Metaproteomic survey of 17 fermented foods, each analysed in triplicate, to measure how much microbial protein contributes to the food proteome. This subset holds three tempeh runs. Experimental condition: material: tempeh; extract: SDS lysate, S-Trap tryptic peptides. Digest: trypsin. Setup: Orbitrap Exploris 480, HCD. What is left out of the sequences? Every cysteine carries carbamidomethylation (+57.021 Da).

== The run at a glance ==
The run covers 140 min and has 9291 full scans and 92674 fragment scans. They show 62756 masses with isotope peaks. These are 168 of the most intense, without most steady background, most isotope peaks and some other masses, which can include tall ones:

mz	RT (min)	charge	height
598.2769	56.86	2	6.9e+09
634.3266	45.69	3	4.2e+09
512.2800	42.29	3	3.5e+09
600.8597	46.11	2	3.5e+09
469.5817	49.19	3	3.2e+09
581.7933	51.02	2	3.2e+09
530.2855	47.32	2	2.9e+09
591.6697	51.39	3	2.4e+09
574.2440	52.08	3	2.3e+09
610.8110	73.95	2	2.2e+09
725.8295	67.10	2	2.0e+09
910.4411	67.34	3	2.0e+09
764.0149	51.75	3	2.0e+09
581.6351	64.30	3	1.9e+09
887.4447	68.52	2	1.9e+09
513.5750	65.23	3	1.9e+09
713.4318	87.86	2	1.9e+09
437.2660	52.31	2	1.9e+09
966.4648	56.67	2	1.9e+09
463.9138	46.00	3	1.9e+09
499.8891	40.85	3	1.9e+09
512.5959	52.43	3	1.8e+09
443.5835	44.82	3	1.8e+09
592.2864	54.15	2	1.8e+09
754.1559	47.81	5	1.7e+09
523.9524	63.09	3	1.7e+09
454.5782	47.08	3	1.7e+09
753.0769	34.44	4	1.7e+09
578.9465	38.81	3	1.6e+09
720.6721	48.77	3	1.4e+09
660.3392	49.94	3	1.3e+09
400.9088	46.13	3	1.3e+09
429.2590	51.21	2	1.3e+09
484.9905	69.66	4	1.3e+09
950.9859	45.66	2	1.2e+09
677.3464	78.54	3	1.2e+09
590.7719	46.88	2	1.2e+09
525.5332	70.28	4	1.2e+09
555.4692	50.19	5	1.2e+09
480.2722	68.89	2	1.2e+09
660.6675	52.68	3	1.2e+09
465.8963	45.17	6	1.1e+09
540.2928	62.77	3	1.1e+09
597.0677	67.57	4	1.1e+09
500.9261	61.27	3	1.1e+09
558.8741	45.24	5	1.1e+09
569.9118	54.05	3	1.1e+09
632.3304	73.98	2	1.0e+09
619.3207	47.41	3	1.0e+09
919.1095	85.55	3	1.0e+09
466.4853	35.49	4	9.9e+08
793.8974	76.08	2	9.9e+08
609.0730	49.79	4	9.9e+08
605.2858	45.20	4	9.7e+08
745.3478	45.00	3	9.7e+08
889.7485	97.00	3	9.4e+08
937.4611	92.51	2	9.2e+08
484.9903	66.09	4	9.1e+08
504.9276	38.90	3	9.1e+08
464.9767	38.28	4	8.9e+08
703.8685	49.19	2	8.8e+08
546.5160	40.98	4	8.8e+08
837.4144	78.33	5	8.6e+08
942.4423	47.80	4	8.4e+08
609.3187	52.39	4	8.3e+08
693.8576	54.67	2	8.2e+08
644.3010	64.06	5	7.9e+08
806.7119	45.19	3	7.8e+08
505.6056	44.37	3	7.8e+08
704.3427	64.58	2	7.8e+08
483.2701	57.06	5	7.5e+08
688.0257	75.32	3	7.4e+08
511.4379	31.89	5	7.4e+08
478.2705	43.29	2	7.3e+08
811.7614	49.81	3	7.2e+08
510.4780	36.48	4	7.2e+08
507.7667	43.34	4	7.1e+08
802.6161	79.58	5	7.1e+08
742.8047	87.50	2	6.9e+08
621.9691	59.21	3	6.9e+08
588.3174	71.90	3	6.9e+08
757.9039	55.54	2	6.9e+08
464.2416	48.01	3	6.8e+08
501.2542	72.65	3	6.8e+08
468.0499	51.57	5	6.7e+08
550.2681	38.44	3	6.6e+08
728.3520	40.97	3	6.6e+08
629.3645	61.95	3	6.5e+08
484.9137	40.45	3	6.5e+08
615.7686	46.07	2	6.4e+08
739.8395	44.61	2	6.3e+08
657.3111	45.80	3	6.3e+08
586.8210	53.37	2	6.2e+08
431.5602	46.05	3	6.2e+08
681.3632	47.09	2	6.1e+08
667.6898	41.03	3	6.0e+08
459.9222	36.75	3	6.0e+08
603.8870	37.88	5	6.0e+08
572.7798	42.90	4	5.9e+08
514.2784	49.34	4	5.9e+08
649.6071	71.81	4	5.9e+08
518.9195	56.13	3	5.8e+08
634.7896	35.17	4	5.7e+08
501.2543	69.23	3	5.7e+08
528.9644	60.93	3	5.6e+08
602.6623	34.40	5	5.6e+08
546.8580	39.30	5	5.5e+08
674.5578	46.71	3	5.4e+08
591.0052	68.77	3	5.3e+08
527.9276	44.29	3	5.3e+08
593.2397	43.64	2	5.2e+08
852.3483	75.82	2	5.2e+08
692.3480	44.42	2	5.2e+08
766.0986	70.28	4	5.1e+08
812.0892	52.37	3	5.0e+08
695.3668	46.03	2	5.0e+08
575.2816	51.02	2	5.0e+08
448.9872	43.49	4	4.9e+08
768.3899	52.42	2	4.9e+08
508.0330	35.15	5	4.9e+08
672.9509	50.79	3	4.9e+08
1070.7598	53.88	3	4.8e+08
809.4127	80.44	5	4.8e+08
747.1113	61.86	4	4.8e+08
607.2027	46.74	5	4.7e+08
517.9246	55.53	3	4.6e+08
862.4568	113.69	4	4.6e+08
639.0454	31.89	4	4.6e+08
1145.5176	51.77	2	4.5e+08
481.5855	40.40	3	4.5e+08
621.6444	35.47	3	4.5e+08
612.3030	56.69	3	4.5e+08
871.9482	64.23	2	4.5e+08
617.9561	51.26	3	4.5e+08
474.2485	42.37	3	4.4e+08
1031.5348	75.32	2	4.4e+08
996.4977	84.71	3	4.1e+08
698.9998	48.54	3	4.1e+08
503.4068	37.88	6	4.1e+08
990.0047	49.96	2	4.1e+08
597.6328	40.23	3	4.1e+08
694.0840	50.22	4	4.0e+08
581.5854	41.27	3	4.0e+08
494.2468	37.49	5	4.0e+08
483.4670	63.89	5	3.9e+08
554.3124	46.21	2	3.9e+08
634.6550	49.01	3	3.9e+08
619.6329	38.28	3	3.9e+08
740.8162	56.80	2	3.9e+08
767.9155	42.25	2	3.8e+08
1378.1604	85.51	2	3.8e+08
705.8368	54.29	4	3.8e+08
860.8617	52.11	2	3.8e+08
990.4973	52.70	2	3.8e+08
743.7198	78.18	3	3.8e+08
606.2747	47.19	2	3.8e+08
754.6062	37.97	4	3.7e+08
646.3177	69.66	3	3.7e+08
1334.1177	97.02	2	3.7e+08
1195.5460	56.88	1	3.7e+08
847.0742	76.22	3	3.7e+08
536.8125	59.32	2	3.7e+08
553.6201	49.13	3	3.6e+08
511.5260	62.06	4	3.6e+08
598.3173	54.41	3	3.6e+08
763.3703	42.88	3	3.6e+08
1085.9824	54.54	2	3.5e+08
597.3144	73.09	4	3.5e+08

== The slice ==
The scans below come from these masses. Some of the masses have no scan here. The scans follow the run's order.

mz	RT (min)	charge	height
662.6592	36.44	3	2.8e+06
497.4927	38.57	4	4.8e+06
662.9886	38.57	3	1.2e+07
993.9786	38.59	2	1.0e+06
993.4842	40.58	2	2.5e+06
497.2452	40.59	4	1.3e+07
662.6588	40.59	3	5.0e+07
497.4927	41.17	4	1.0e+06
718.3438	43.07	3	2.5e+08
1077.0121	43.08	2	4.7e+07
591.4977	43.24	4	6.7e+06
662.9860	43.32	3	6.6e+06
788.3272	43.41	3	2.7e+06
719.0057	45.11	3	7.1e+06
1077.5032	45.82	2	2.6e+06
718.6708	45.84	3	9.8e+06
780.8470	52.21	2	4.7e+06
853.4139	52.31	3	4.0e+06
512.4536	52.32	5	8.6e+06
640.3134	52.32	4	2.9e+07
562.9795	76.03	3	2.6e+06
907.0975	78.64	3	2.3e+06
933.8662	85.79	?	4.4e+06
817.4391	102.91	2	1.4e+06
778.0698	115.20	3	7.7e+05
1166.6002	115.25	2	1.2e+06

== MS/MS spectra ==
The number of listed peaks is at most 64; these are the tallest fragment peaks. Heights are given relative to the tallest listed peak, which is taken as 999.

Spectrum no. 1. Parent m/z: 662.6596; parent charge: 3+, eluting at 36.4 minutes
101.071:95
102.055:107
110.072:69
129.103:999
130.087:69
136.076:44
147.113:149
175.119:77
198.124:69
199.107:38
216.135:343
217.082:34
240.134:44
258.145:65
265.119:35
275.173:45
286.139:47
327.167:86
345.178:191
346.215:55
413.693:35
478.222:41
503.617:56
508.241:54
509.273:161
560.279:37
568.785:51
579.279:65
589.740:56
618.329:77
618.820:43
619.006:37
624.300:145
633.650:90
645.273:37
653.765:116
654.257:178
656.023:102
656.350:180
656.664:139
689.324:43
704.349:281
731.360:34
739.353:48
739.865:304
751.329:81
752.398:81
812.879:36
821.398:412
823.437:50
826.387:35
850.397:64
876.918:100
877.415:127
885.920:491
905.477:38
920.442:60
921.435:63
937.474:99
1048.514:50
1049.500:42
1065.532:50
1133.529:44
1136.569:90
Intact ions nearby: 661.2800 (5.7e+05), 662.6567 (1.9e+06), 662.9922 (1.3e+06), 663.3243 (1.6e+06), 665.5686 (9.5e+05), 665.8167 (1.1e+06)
Sequence: SKEYAGDVAQNAKDYAQK (0.99)
Fragment assignments: imm. Q (101.07) | imm. E (102.06) | y1-H2O (129.10) | y1-NH3 (130.09) | imm. Y (136.08) | y1 (147.11) | b2-H2O (198.12) | b2-NH3 (199.11) | b2 (216.14) | y2-NH3 (258.15) | y2 (275.17) | DVA internal (286.14) | b3-H2O (327.17) | b3 (345.18) | b4 (508.24) | y4 (509.27) | y10-NH3++ (560.28) | y10++ (568.79) | b5 (579.28) | y11++ (618.33) | y5 (624.30) | y17+++ (633.65) | y13++ (704.35) | y14-NH3++ (731.36) | b14++ (739.35) | y14++ (739.87) | b7 (751.33) | y6 (752.40) | y15-NH3++ (812.88) | y15++ (821.40) | y7 (823.44) | b8 (850.40) | y16-H2O++ (876.92) | y16-NH3++ (877.42) | y16++ (885.92) | b17++ (920.44) | b9 (921.44) | y8 (937.47) | y9-NH3 (1048.51) | b10 (1049.50) | y9 (1065.53) | y10 (1136.57)

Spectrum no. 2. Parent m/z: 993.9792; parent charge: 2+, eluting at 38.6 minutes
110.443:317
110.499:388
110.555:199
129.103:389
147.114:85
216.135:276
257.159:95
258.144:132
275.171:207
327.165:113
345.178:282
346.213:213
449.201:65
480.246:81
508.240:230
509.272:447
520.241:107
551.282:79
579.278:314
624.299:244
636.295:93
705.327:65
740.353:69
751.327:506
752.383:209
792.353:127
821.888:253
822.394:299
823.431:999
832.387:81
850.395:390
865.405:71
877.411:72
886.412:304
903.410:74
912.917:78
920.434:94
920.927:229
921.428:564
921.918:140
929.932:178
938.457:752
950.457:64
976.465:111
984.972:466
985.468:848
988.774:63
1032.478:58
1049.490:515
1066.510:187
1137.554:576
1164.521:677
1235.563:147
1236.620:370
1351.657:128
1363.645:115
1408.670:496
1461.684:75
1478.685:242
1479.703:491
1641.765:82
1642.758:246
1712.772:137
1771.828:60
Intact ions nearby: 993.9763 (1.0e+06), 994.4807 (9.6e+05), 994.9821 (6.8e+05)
Against scan 1, this peptide measures about 0.99 Da heavier. The peaks in common include scan 1's b9, b10, y1, y2, y4, y5, y6 and y7. Moved by the same mass, divided by the ion's charge: that scan's b17++ to 920.93, y8 to 938.46, y9 to 1066.51, y10 to 1137.55, y14++ to 740.35.
Sequence: SKEYAGDVAQN(deam)AKDYAQK (0.99)
Fragment assignments: y1-H2O (129.10) | y1 (147.11) | b2 (216.14) | y2-H2O (257.16) | y2-NH3 (258.14) | y2 (275.17) | b3-H2O (327.17) | b3 (345.18) | y3 (346.21) | a4 (480.25) | b4 (508.24) | y4 (509.27) | a5 (551.28) | b5 (579.28) | y5 (624.30) | b6 (636.30) | y14++ (740.35) | b7 (751.33) | y6 (752.38) | y15++ (821.89) | y15++ isotope (822.39) | y7 (823.43) | b8-H2O (832.39) | b8 (850.40) | y16-H2O++ (877.41) | y16++ (886.41) | b9-H2O (903.41) | y8-H2O (920.43) | b17++ (920.93) | b9 (921.43) | y8 (938.46) | y17++ (950.46) | p-H2O++ (984.97) | p-NH3++ (985.47) | b10-NH3 (1032.48) | b10 (1049.49) | y9 (1066.51) | y10 (1137.55) | b11 (1164.52) | b12 (1235.56) | y11 (1236.62) | y12 (1351.66) | b13 (1363.65) | y13 (1408.67) | y14-H2O (1461.68) | b14 (1478.69) | y14 (1479.70) | b15 (1641.77) | y15 (1642.76) | b16 (1712.77) | y16 (1771.83)

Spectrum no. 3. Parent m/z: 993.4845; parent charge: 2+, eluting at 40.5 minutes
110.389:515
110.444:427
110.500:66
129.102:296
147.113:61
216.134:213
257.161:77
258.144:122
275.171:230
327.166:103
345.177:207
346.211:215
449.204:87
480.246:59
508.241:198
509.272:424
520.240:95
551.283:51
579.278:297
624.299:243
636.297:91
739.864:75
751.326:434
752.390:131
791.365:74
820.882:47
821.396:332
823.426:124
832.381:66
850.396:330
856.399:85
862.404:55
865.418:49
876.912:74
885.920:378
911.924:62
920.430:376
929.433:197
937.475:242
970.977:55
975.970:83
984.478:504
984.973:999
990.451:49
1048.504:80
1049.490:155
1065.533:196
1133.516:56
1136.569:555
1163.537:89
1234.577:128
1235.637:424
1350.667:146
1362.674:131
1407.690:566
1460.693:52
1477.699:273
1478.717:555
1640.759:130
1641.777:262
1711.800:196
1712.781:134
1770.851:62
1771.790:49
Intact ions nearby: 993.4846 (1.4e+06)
Same neutral mass as scan 1, in a different charge state, but 4 min later. Recurring here: scan 1's y6, y7, y8, y9, y10, y14++, y15++ and y16++.
Sequence: SKEYAGDVAQNAKDYAQK (0.99)
Fragment assignments: y1-H2O (129.10) | y1 (147.11) | b2 (216.13) | y2-H2O (257.16) | y2-NH3 (258.14) | y2 (275.17) | b3-H2O (327.17) | b3 (345.18) | y3 (346.21) | a4 (480.25) | b4 (508.24) | y4 (509.27) | a5 (551.28) | b5 (579.28) | y5 (624.30) | b6 (636.30) | y14++ (739.86) | b7 (751.33) | y6 (752.39) | b15++ (820.88) | y15++ (821.40) | y7 (823.43) | b8-H2O (832.38) | b8 (850.40) | b16++ (856.40) | y16-H2O++ (876.91) | y16++ (885.92) | b17-NH3++ (911.92) | b17++ (920.43) | y8 (937.48) | p-H2O++ (984.48) | p-NH3++ (984.97) | y9-NH3 (1048.50) | b10 (1049.49) | y9 (1065.53) | y10 (1136.57) | b11 (1163.54) | b12 (1234.58) | y11 (1235.64) | y12 (1350.67) | b13 (1362.67) | y13 (1407.69) | b14 (1477.70) | y14 (1478.72) | b15 (1640.76) | y15 (1641.78) | b16 (1711.80)

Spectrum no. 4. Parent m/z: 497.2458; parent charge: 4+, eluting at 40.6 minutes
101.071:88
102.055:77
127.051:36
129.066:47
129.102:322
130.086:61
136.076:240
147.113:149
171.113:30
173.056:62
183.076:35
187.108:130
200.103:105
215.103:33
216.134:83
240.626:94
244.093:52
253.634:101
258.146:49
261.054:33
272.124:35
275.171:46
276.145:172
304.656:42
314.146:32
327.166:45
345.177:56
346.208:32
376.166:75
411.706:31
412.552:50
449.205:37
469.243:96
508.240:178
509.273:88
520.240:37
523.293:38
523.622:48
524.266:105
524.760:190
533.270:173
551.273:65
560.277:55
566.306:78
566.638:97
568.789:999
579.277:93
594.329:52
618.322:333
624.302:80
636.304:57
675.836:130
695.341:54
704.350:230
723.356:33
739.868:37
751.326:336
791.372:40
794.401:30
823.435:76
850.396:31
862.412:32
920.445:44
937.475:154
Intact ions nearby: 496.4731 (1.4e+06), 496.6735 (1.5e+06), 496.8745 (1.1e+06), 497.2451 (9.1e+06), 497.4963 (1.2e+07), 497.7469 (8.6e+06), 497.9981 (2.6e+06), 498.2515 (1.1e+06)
Same neutral mass as scan 3, in a different charge state and at about the same time. Shared peaks include that scan's y1, y2, y3, y4, y5, y7, y8 and y14++.
Sequence: SKEYAGDVAQNAKDYAQK (0.99)
Fragment assignments: imm. Q (101.07) | imm. E (102.06) | AG internal (129.07) | y1-H2O (129.10) | y1-NH3 (130.09) | imm. Y (136.08) | y1 (147.11) | VA internal (171.11) | GD internal (173.06) | DV-CO internal (187.11) | AQ internal (200.10) | DV internal (215.10) | b2 (216.13) | AGD internal (244.09) | y2-NH3 (258.15) | GDV internal (272.12) | y2 (275.17) | AQN internal (314.15) | b3-H2O (327.17) | b3 (345.18) | y3 (346.21) | b7++ (376.17) | y11+++ (412.55) | y8++ (469.24) | b4 (508.24) | y4 (509.27) | y9-H2O++ (524.27) | y9-NH3++ (524.76) | y9++ (533.27) | y10-NH3++ (560.28) | y10++ (568.79) | b5 (579.28) | y11++ (618.32) | y5 (624.30) | b6 (636.30) | y12++ (675.84) | y13-H2O++ (695.34) | y13++ (704.35) | y14++ (739.87) | b7 (751.33) | y7 (823.44) | b8 (850.40) | y8 (937.48)

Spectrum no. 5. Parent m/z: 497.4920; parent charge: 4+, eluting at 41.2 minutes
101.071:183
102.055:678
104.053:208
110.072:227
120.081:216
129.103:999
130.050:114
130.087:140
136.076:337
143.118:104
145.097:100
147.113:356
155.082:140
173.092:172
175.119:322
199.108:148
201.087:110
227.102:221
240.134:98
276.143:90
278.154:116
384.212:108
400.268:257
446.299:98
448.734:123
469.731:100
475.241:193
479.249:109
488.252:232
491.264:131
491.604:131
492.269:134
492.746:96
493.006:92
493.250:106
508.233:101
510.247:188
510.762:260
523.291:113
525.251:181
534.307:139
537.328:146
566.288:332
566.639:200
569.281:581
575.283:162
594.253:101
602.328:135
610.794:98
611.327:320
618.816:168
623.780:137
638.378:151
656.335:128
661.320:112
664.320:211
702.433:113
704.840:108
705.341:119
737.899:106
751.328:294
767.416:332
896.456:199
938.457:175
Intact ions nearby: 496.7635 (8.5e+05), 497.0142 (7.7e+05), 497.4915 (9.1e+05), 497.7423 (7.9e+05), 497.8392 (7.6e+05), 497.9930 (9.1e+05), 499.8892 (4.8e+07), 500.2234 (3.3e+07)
Sequence: SKEYAGDVAQN(deam)AKDYAQK (0.45) / SKEYAGDVAQNAKDYAQ(deam)K (0.40)
These differ only in where the modification sits.
Fragment assignments (top candidate): imm. Q (101.07) | imm. E (102.06) | y1-H2O (129.10) | y1-NH3 (130.09) | imm. Y (136.08) | y1 (147.11) | b3++ (173.09) | b2-NH3 (199.11) | y8++ (469.73) | y4-H2O (491.26) | b10++ (525.25) | y10++ (569.28) | y11++ (618.82) | y13++ (704.84) | y13++ isotope (705.34) | b7 (751.33) | y8 (938.46)

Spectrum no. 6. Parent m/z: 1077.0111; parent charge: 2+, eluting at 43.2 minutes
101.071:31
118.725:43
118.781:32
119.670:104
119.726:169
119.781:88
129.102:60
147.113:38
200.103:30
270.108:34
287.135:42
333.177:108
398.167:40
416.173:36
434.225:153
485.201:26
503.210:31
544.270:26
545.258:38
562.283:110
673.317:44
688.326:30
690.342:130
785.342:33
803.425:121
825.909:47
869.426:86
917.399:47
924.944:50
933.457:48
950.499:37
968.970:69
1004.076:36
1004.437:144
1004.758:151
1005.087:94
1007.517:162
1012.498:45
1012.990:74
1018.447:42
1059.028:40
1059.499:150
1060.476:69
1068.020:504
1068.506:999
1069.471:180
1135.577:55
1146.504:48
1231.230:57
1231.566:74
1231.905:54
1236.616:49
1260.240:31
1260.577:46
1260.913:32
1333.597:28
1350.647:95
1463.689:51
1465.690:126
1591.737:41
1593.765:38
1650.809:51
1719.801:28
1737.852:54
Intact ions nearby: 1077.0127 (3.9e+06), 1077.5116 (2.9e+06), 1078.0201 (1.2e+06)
Sequence: ESAQSGKDNTQGFLQQTGEK (0.99)
Fragment assignments: imm. Q (101.07) | y1-H2O (129.10) | y1 (147.11) | AQ internal (200.10) | b3-H2O (270.11) | SAQ internal (287.14) | y3 (333.18) | b4-H2O (398.17) | b4 (416.17) | y4 (434.23) | b5-H2O (485.20) | b5 (503.21) | y5-H2O (544.27) | y5-NH3 (545.26) | y5 (562.28) | y6-NH3 (673.32) | b7 (688.33) | y6 (690.34) | b8-H2O (785.34) | y7 (803.43) | y15++ (825.91) | y16++ (869.43) | b9 (917.40) | y17-NH3++ (924.94) | y17++ (933.46) | y8 (950.50) | y18++ (968.97) | y9 (1007.52) | y19++ (1012.50) | b10 (1018.45) | p-NH3++ (1068.51) | y10 (1135.58) | b11 (1146.50) | y11 (1236.62) | b14 (1463.69) | y13 (1465.69) | b15 (1591.74) | y15 (1650.81) | b16 (1719.80) | y16 (1737.85)

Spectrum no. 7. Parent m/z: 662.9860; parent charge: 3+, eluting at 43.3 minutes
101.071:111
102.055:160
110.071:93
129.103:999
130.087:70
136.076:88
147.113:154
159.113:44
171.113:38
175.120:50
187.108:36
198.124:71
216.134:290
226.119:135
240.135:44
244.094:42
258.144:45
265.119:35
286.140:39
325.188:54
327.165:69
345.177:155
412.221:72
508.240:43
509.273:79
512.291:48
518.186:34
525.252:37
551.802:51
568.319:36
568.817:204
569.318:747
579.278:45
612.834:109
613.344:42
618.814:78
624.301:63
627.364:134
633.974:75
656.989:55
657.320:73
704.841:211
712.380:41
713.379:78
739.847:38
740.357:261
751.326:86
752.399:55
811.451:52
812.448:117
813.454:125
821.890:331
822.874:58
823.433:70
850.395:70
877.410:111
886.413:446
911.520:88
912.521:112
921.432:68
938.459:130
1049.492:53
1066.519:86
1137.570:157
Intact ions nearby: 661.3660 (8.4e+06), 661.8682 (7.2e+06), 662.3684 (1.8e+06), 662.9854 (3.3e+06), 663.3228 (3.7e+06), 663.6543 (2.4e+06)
The same neutral mass as scan 2, in a different charge state, but 5 min later. Shared peaks include scan 2's y5, y6, y7, y8, y9, y14++, y15++ and y16++.
Sequence: SKEYAGDVAQN(deam)AKDYAQK (0.99)
Fragment assignments: imm. Q (101.07) | imm. E (102.06) | y1-H2O (129.10) | y1-NH3 (130.09) | imm. Y (136.08) | y1 (147.11) | VA internal (171.11) | b2-H2O (198.12) | b2 (216.13) | QN(deam) internal (244.09) | y2-NH3 (258.14) | DVA internal (286.14) | b3-H2O (327.17) | b3 (345.18) | y7++ (412.22) | b4 (508.24) | y4 (509.27) | b10++ (525.25) | b5 (579.28) | y11++ (618.81) | y5 (624.30) | y17+++ (633.97) | p-H2O+++ (656.99) | p-H2O+++ isotope (657.32) | y13++ (704.84) | b14++ (739.85) | y14++ (740.36) | b7 (751.33) | y6 (752.40) | y15++ (821.89) | y7 (823.43) | b8 (850.40) | y16-H2O++ (877.41) | y16++ (886.41) | b9 (921.43) | y8 (938.46) | b10 (1049.49) | y9 (1066.52)

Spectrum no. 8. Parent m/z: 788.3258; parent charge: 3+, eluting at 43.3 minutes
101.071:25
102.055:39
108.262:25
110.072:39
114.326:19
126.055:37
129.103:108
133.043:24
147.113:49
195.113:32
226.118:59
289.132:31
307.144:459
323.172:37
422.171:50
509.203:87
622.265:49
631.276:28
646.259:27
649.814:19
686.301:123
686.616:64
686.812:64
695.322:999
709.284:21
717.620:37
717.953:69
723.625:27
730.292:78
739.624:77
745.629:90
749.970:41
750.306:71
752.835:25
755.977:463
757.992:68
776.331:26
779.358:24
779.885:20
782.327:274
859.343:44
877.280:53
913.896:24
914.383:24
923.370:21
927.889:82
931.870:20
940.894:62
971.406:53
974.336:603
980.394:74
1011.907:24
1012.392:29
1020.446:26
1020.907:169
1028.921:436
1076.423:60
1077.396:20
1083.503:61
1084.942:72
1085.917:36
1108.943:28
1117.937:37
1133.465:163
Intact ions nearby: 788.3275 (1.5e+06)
Sequence: PPQCSCEDIRLNSCHSDCK (0.99)
Fragment assignments: imm. Q (101.07) | imm. E (102.06) | imm. H (110.07) | y1-H2O (129.10) | imm. C(cam) (133.04) | y1 (147.11) | b2 (195.11) | PQ internal (226.12) | y2-H2O (289.13) | y2 (307.14) | b3 (323.17) | y3 (422.17) | y4 (509.20) | b10++ (622.27) | y5 (646.26) | y11-NH3++ (686.81) | y11++ (695.32) | y17+++ (723.63) | y12++ (752.84) | y18+++ (755.98) | p-H2O+++ (782.33) | b15++ (927.89) | y15++ (940.89) | b16++ (971.41) | b8 (974.34) | y16-H2O++ (1011.91) | y16-NH3++ (1012.39) | y16++ (1020.91) | b17++ (1028.92) | y17-NH3++ (1076.42) | y17++ (1084.94) | b18++ (1108.94) | y18++ (1133.47)

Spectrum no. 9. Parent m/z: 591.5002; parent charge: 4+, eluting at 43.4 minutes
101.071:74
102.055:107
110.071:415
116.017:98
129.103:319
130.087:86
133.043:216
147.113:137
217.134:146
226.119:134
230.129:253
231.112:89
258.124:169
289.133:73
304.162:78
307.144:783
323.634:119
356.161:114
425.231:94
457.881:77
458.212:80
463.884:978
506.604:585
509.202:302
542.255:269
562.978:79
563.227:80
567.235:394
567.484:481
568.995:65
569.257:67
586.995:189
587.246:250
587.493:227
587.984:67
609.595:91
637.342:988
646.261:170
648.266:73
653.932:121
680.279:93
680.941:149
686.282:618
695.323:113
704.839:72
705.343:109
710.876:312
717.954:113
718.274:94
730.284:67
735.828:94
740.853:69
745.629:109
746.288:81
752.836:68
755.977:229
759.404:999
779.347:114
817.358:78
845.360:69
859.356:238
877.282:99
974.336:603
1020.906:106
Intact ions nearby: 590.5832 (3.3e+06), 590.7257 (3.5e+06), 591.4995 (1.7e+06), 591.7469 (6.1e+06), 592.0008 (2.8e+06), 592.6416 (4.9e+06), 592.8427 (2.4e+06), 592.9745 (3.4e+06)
Same neutral mass as scan 8, at another charge and at about the same time. The peaks in common include scan 8's y1, y2, y4, y5, y11++, y12++, y16++ and y18+++.
Sequence: PPQCSCEDIRLNSCHSDCK (0.98)
Fragment assignments: imm. Q (101.07) | imm. E (102.06) | imm. H (110.07) | y1-H2O (129.10) | y1-NH3 (130.09) | imm. C(cam) (133.04) | y1 (147.11) | PQ internal (226.12) | y2-H2O (289.13) | y2 (307.14) | y5++ (323.63) | y11+++ (463.88) | y4 (509.20) | y18++++ (567.24) | y18++++ isotope (567.48) | p-H2O++++ (587.00) | p-NH3++++ (587.25) | p-NH3++++ isotope (587.49) | y5 (646.26) | y16+++ (680.94) | b17+++ (686.28) | y11++ (695.32) | b12++ (735.83) | y12++ (752.84) | y18+++ (755.98) | b13++ (779.35) | y13++ (817.36) | b14++ (859.36) | b8 (974.34) | y16++ (1020.91)

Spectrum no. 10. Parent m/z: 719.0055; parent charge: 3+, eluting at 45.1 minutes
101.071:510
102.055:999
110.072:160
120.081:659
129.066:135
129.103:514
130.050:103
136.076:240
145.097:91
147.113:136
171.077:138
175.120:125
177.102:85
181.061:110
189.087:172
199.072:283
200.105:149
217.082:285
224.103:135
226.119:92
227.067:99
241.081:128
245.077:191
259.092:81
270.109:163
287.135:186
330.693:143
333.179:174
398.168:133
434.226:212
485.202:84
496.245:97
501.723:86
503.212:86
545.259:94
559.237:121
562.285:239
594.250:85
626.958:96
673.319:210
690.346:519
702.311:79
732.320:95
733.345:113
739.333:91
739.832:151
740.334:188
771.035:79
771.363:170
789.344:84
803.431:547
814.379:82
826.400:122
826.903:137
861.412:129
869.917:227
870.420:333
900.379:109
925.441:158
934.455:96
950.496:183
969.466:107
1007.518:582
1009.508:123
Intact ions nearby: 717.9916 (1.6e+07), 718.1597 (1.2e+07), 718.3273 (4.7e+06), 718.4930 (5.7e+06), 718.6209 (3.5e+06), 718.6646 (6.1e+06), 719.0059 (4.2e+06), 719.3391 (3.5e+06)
Sequence: ESAQSGKDN(deam)TQGFLQQTGEK via the M+1 peak (0.85) / ESAQSGKDNTQ(deam)GFLQQTGEK via the M+1 peak (0.05)
Fragment assignments (top candidate): imm. Q (101.07) | a1 (102.06) | imm. F (120.08) | y1-H2O (129.10) | y1 (147.11) | a2 (189.09) | b2-H2O (199.07) | AQ internal (200.11) | b2 (217.08) | b3-H2O (270.11) | SAQ internal (287.14) | y3 (333.18) | b4-H2O (398.17) | y4 (434.23) | b5-H2O (485.20) | b5 (503.21) | y5-NH3 (545.26) | y5 (562.29) | b12-NH3++ (594.25) | y6-NH3 (673.32) | y6 (690.35) | y7 (803.43) | y15++ (826.40) | y15++ isotope (826.90) | y16-NH3++ (861.41) | y16++ (869.92) | y16++ isotope (870.42) | b9-H2O (900.38) | y17-NH3++ (925.44) | y8 (950.50) | y18++ (969.47) | y9 (1007.52)

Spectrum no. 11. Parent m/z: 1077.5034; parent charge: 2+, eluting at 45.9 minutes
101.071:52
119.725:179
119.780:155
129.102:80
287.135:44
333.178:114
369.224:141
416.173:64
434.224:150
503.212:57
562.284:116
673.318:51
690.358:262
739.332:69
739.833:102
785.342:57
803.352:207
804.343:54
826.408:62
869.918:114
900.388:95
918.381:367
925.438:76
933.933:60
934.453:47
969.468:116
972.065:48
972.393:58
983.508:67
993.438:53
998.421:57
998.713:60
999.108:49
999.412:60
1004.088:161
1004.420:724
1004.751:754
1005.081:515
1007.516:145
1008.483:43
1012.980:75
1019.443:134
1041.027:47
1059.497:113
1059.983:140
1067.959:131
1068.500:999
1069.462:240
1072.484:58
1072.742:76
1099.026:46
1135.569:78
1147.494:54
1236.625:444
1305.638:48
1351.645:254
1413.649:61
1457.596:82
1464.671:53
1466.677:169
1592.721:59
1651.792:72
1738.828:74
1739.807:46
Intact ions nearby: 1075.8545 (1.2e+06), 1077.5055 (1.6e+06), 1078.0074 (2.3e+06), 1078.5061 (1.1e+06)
Relative to scan 6, this peptide measures about 0.98 Da heavier. The peaks in common include that scan's b4, b5, y3, y4, y5, y9, y10 and y11. Moved by the same mass: scan 6's b9 to 918.38, b10 to 1019.44, b11 to 1147.49, b14 to 1464.67, b15 to 1592.72.
Sequence: ESAQSGKDN(deam)TQGFLQQTGEK (0.99)
Fragment assignments: imm. Q (101.07) | y1-H2O (129.10) | SAQ internal (287.14) | y3 (333.18) | b4 (416.17) | y4 (434.22) | b5 (503.21) | y5 (562.28) | y6-NH3 (673.32) | b8-H2O (785.34) | b8 (803.35) | y15++ (826.41) | y16++ (869.92) | b9 (918.38) | y17-NH3++ (925.44) | y17++ (933.93) | y18++ (969.47) | y9 (1007.52) | y19++ (1012.98) | b10 (1019.44) | p-H2O++ (1068.50) | y10 (1135.57) | b11 (1147.49) | y11 (1236.63) | y12 (1351.65) | b14 (1464.67) | y13 (1466.68) | b15 (1592.72) | y15 (1651.79) | y16 (1738.83)

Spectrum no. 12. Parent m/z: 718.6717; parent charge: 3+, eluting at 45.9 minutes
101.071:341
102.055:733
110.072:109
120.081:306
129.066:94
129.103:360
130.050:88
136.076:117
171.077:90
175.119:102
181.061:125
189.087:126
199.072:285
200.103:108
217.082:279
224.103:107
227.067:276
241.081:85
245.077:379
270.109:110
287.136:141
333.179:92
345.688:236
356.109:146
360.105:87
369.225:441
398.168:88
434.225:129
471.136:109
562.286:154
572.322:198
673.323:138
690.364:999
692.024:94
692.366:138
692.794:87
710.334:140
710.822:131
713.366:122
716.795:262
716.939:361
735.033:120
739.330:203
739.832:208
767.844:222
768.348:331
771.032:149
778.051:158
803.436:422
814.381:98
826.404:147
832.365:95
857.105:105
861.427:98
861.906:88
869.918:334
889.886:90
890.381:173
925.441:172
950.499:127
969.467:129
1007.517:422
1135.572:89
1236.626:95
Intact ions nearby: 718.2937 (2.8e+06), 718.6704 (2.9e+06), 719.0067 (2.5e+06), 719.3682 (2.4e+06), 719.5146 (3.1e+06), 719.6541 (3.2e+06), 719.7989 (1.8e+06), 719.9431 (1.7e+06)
The same neutral mass as scan 11, in a different charge state and at about the same time. The peaks in common include that scan's y4, y5, y9, y10, y11, y15++, y16++ and y18++.
Sequence: ESAQSGKDN(deam)TQGFLQQTGEK (0.90)
Fragment assignments: imm. Q (101.07) | a1 (102.06) | imm. F (120.08) | y1-H2O (129.10) | a2 (189.09) | b2-H2O (199.07) | b2 (217.08) | b3-H2O (270.11) | SAQ internal (287.14) | y3 (333.18) | b4-H2O (398.17) | y4 (434.23) | y5 (562.29) | y6-NH3 (673.32) | y7 (803.44) | y15++ (826.40) | y16++ (869.92) | y17-NH3++ (925.44) | y8 (950.50) | y18++ (969.47) | y9 (1007.52) | y10 (1135.57) | y11 (1236.63)

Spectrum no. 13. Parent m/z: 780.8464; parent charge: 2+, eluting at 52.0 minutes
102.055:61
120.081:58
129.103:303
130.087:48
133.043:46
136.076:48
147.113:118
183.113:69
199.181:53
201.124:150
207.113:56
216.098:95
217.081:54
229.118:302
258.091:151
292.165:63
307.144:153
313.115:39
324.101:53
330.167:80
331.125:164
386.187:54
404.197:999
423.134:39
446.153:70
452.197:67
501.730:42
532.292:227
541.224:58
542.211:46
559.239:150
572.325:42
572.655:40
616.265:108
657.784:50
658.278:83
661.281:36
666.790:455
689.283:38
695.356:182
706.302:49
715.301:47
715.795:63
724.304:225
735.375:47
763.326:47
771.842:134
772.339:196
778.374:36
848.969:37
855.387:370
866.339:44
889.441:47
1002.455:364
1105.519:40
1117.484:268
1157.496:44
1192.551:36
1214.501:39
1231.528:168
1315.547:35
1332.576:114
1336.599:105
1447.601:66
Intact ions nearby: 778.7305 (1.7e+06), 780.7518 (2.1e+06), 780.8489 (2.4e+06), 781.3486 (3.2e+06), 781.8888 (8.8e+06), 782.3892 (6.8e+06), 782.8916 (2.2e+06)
Sequence: LDTNDFCYKPCK (0.99)
Fragment assignments: imm. F (120.08) | y1-H2O (129.10) | y1-NH3 (130.09) | imm. C(cam) (133.04) | imm. Y (136.08) | y1 (147.11) | a2 (201.12) | TN internal (216.10) | DT internal (217.08) | b2 (229.12) | PC internal (258.09) | YK internal (292.17) | y2 (307.14) | DTN-H2O internal (313.12) | CY internal (324.10) | b3 (330.17) | DTN internal (331.13) | y3-H2O (386.19) | y3 (404.20) | DFC internal (423.13) | DTND internal (446.15) | CYK internal (452.20) | y7++ (501.73) | y4 (532.29) | b5-H2O (541.22) | b5-NH3 (542.21) | b5 (559.24) | y9++ (616.27) | y10-H2O++ (657.78) | y10-NH3++ (658.28) | y10++ (666.79) | b6-NH3 (689.28) | y5 (695.36) | b6 (706.30) | y11-H2O++ (715.30) | y11-NH3++ (715.80) | y11++ (724.30) | p-H2O++ (771.84) | p-NH3++ (772.34) | y6 (855.39) | b7 (866.34) | y7 (1002.46) | y8 (1117.48) | b9 (1157.50) | y9-NH3 (1214.50) | y9 (1231.53) | y10-NH3 (1315.55) | y10 (1332.58) | y11 (1447.60)

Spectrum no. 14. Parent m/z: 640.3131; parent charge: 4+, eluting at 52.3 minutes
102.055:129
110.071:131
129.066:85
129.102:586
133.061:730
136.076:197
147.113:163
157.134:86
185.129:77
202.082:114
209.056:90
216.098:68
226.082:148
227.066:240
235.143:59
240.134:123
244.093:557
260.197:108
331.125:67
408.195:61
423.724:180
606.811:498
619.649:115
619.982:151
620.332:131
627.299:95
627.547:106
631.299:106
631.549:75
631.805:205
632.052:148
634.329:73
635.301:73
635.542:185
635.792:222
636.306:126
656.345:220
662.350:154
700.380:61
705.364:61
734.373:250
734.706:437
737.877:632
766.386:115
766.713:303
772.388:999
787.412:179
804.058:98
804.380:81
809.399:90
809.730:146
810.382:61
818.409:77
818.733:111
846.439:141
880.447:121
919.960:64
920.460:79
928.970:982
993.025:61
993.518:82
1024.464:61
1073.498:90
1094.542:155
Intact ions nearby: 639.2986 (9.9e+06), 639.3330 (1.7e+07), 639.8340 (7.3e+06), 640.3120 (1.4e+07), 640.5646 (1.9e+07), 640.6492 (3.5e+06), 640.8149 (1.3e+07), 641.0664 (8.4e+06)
Sequence: DQNSEKPGEVYVPRDENFGHLK (0.99)
Fragment assignments: imm. E (102.06) | imm. H (110.07) | y1-H2O (129.10) | imm. Y (136.08) | y1 (147.11) | NS internal (202.08) | a2 (216.10) | b2-H2O (226.08) | b2-NH3 (227.07) | b2 (244.09) | y2 (260.20) | NSE internal (331.13) | y10++ (606.81) | y16+++ (619.65) | y16+++ isotope (619.98) | y11++ (656.35) | y17+++ (662.35) | y18+++ (705.36) | y19+++ (734.37) | y19+++ isotope (734.71) | y12++ (737.88) | y20+++ (772.39) | y13++ (787.41) | y15++ (880.45) | y16-H2O++ (919.96) | y16-NH3++ (920.46) | y16++ (928.97) | y17++ (993.03) | y17++ isotope (993.52)

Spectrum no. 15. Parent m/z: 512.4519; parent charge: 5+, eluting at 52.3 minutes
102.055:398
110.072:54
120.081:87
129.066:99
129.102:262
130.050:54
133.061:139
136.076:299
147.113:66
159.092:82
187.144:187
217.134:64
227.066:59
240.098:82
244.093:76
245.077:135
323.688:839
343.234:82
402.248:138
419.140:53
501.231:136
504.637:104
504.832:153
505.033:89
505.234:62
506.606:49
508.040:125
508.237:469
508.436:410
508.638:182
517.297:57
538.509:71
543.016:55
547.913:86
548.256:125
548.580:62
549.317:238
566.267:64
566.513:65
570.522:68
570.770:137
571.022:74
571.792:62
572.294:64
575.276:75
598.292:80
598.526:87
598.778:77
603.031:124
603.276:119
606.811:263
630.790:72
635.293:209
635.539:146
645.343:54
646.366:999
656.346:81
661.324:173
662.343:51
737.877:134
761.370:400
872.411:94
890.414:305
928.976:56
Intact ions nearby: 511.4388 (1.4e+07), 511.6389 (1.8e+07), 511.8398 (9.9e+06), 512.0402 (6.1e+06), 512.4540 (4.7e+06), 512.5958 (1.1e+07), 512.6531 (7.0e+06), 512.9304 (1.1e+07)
The same neutral mass as scan 14, at another charge and at about the same time. The peaks in common include scan 14's b2, y1, y10++, y11++, y12++, y16++ and y17+++.
Sequence: DQNSEKPGEVYVPRDENFGHLK (0.90)
Fragment assignments: imm. E (102.06) | imm. H (110.07) | imm. F (120.08) | y1-H2O (129.10) | imm. Y (136.08) | y1 (147.11) | b2-NH3 (227.07) | b2 (244.09) | y10-NH3++ (598.29) | y10++ (606.81) | y11++ (656.35) | y17+++ (662.34) | y12++ (737.88) | y16++ (928.98)
Further peaks fit a co-eluting peptide: KTISSEDEPFNLR (3+, m/z 512.60): b3 (343.23) | y3 (402.25) | b5 (517.30) | y4 (549.32) | y5 (646.37) | b7 (761.37) | b8 (890.41)

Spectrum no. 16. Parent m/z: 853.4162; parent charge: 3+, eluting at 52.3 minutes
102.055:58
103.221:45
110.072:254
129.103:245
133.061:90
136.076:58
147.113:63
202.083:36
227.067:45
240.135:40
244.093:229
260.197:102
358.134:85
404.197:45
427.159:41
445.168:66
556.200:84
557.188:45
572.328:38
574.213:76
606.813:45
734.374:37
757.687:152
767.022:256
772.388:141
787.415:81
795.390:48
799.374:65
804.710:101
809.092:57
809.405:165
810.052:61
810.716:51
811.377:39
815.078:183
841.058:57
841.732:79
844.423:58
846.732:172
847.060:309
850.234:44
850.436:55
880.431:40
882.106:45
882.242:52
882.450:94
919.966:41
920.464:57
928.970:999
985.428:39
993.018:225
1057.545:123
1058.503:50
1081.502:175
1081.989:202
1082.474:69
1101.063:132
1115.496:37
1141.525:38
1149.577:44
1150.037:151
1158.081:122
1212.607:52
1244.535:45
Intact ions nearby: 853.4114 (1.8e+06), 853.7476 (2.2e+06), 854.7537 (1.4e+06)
Same neutral mass as scan 14, at another charge and at about the same time. The peaks in common include that scan's y2, y10++, y13++, y15++, y16++, y17++, y19+++ and y20+++.
Sequence: DQNSEKPGEVYVPRDENFGHLK (0.99)
Fragment assignments: imm. E (102.06) | imm. H (110.07) | y1-H2O (129.10) | imm. Y (136.08) | y1 (147.11) | NS internal (202.08) | b2-NH3 (227.07) | b2 (244.09) | y2 (260.20) | b3 (358.13) | b4-H2O (427.16) | b4 (445.17) | b5-H2O (556.20) | b5-NH3 (557.19) | b5 (574.21) | y10++ (606.81) | y19+++ (734.37) | y20+++ (772.39) | y13++ (787.42) | y21+++ (815.08) | y7 (844.42) | y15++ (880.43) | y16-H2O++ (919.97) | y16-NH3++ (920.46) | y16++ (928.97) | b9 (985.43) | y17++ (993.02) | y18++ (1057.55) | b19++ (1081.50) | y19++ (1101.06) | b20-NH3++ (1141.53) | y20-NH3++ (1149.58) | b20++ (1150.04) | y20++ (1158.08) | y10 (1212.61)

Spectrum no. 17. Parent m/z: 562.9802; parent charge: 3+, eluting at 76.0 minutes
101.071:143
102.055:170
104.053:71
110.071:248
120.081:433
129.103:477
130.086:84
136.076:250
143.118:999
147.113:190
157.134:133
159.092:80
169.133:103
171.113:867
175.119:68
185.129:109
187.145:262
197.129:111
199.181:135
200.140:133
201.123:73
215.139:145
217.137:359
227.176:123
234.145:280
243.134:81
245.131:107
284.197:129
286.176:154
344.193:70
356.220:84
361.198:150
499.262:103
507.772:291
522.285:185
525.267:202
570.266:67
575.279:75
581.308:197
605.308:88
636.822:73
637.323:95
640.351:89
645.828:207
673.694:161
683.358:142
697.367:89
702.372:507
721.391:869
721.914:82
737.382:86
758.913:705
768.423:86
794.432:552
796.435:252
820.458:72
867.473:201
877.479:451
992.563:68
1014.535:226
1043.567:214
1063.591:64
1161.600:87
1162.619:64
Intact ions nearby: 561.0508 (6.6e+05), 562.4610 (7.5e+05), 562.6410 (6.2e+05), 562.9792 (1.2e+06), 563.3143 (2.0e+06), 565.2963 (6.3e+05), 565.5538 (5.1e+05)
Sequence: VALLEFHGVPVYQSK (0.99)
Fragment assignments: imm. Q (101.07) | imm. E (102.06) | imm. H (110.07) | imm. F (120.08) | y1-H2O (129.10) | y1-NH3 (130.09) | imm. Y (136.08) | a2 (143.12) | y1 (147.11) | AL-CO internal (157.13) | VP-CO internal (169.13) | b2 (171.11) | AL internal (185.13) | VP internal (197.13) | LL-CO internal (199.18) | LE-CO internal (215.14) | LL internal (227.18) | y2 (234.15) | LE internal (243.13) | b3 (284.20) | y3-H2O (344.19) | LLE internal (356.22) | y6++ (361.20) | y9-NH3++ (499.26) | y9++ (507.77) | y4 (525.27) | PVYQS internal (575.28) | y10++ (581.31) | y11-H2O++ (636.82) | y11-H2O++ isotope (637.32) | y11++ (645.83) | y12++ (702.37) | y6 (721.39) | y13++ (758.91) | y14++ (794.43) | y7 (820.46) | b8 (867.47) | y8 (877.48) | y9 (1014.54) | b10 (1063.59) | y10 (1161.60)

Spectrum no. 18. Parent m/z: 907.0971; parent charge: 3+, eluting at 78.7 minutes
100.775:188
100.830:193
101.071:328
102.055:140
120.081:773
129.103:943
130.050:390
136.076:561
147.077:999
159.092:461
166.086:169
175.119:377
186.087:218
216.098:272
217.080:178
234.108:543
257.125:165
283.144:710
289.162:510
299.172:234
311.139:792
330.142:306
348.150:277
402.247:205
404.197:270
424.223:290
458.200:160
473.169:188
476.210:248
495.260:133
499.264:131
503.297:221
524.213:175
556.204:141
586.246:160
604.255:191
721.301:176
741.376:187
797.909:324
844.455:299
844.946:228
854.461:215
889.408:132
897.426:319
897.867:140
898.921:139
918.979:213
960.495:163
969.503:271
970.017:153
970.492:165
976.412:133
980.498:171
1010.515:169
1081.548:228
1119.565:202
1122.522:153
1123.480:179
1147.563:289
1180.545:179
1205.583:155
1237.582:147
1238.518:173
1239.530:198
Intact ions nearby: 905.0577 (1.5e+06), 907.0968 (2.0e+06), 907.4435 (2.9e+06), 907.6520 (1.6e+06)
Sequence: FYLAGNQEQEFLKYQQQQQGGSQ (0.90)
Fragment assignments: imm. Q (101.07) | imm. E (102.06) | imm. F (120.08) | y1-NH3 (130.05) | imm. Y (136.08) | y1 (147.08) | QG internal (186.09) | y2-H2O (216.10) | y2-NH3 (217.08) | y2 (234.11) | QQ internal (257.13) | a2 (283.14) | b2 (311.14) | y4-H2O (330.14) | y4 (348.15) | b3 (424.22) | y5-H2O (458.20) | y5 (476.21) | b4 (495.26)

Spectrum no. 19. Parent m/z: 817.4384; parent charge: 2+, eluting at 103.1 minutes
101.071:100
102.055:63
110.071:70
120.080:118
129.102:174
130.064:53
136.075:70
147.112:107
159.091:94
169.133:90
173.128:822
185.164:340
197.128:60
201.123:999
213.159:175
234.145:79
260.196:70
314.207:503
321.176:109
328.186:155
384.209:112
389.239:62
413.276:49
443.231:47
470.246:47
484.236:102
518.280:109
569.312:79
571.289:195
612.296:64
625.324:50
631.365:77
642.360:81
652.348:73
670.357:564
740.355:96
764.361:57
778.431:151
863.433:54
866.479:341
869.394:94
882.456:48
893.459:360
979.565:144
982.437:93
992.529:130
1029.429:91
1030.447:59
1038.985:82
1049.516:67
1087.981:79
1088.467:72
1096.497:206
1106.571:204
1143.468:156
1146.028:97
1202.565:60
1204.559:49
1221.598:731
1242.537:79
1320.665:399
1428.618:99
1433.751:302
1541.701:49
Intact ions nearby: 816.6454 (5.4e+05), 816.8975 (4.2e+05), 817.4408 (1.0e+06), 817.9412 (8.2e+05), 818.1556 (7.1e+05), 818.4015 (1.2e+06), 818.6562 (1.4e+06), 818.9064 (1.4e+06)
Sequence: TVLVDNVDFLEELK (0.99)
Fragment assignments: imm. E (102.06) | imm. F (120.08) | y1-H2O (129.10) | y1 (147.11) | a2 (173.13) | VL-CO internal (185.16) | b2 (201.12) | VL internal (213.16) | y2 (260.20) | b3 (314.21) | LVD internal (328.19) | y3 (389.24) | b4 (413.28) | y4 (518.28) | b6-NH3 (625.32) | y5 (631.37) | y6 (778.43) | y7 (893.46) | y8 (992.53) | y9 (1106.57) | y10 (1221.60) | y11 (1320.67) | y12 (1433.75)

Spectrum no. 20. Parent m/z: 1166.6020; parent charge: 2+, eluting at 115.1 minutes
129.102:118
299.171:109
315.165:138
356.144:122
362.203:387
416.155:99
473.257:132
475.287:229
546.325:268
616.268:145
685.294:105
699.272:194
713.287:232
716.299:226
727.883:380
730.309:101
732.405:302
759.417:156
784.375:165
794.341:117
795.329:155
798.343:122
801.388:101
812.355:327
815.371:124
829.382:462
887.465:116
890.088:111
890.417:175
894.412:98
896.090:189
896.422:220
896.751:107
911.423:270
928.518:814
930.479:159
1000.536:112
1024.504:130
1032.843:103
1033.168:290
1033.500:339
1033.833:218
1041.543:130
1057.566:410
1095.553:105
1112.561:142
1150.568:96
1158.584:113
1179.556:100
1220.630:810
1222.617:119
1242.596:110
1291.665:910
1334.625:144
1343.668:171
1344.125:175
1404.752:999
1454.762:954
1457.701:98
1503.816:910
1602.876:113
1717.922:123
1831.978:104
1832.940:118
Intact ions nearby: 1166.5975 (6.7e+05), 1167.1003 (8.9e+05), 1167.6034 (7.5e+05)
Sequence: ISNWDNVVLAYEPVWAIGTGK (0.99)
Fragment assignments: y1-H2O (129.10) | b3 (315.17) | y4 (362.20) | NWD internal (416.16) | y5 (475.29) | y6 (546.33) | b5 (616.27) | b6-NH3 (713.29) | b6 (730.31) | y7 (732.41) | a7 (801.39) | b7-NH3 (812.36) | b7 (829.38) | b8-NH3 (911.42) | y9 (928.52) | b9-NH3 (1024.50) | b9 (1041.54) | y10 (1057.57) | b10-NH3 (1095.55) | b10 (1112.56) | y11 (1220.63) | y12 (1291.67) | y13 (1404.75) | y14 (1503.82) | y15 (1602.88) | y17 (1831.98)

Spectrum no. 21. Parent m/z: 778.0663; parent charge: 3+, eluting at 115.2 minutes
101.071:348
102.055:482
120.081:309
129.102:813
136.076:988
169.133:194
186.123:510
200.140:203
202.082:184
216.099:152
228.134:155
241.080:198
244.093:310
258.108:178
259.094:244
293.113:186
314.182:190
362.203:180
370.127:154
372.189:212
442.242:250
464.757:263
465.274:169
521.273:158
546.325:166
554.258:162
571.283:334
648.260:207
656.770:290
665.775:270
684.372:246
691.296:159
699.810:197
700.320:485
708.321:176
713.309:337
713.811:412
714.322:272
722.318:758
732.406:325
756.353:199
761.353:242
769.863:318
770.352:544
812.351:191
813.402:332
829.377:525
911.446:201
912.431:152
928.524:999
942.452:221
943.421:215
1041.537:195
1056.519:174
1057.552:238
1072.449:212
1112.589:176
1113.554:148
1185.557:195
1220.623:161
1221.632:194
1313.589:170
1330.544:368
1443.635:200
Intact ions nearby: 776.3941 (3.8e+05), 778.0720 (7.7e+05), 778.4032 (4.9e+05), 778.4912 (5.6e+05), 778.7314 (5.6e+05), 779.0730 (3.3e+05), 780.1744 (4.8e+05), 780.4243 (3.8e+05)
Same neutral mass as scan 20, at another charge and at about the same time. Shared peaks include that scan's b7, b9, y4, y6, y7, y9, y10 and y11.
Sequence: ISNWDNVVLAYEPVWAIGTGK (0.90)
Fragment assignments: imm. E (102.06) | y1-H2O (129.10) | imm. Y (136.08) | y2-H2O (186.12) | GTG internal (216.10) | y4 (362.20) | y6 (546.33) | y7 (732.41) | b7-NH3 (812.35) | b7 (829.38) | y9 (928.52) | b9 (1041.54) | y10 (1057.55) | b10 (1112.59) | y11 (1220.62) | y11 isotope (1221.63)

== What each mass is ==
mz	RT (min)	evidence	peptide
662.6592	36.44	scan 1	SKEYAGDVAQNAKDYAQK
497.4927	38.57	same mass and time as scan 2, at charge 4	SKEYAGDVAQN(deam)AKDYAQK
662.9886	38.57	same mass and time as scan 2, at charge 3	SKEYAGDVAQN(deam)AKDYAQK
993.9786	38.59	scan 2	SKEYAGDVAQN(deam)AKDYAQK
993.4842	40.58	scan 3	SKEYAGDVAQNAKDYAQK
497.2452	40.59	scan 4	SKEYAGDVAQNAKDYAQK
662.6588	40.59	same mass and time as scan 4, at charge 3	SKEYAGDVAQNAKDYAQK
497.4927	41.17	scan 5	SKEYAGDVAQN(deam)AKDYAQK (site uncertain)
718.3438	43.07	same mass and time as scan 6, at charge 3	ESAQSGKDNTQGFLQQTGEK
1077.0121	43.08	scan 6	ESAQSGKDNTQGFLQQTGEK
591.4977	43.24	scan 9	PPQCSCEDIRLNSCHSDCK
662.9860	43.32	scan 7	SKEYAGDVAQN(deam)AKDYAQK
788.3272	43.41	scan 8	PPQCSCEDIRLNSCHSDCK
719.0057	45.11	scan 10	ESAQSGKDN(deam)TQGFLQQTGEK via the M+1 peak
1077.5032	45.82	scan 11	ESAQSGKDN(deam)TQGFLQQTGEK
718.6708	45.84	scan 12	ESAQSGKDN(deam)TQGFLQQTGEK
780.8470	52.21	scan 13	LDTNDFCYKPCK
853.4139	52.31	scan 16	DQNSEKPGEVYVPRDENFGHLK
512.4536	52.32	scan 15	DQNSEKPGEVYVPRDENFGHLK
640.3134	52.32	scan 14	DQNSEKPGEVYVPRDENFGHLK
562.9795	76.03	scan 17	VALLEFHGVPVYQSK
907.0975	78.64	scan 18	FYLAGNQEQEFLKYQQQQQGGSQ
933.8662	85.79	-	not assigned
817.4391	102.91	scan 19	TVLVDNVDFLEELK
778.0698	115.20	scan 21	ISNWDNVVLAYEPVWAIGTGK
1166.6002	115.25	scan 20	ISNWDNVVLAYEPVWAIGTGK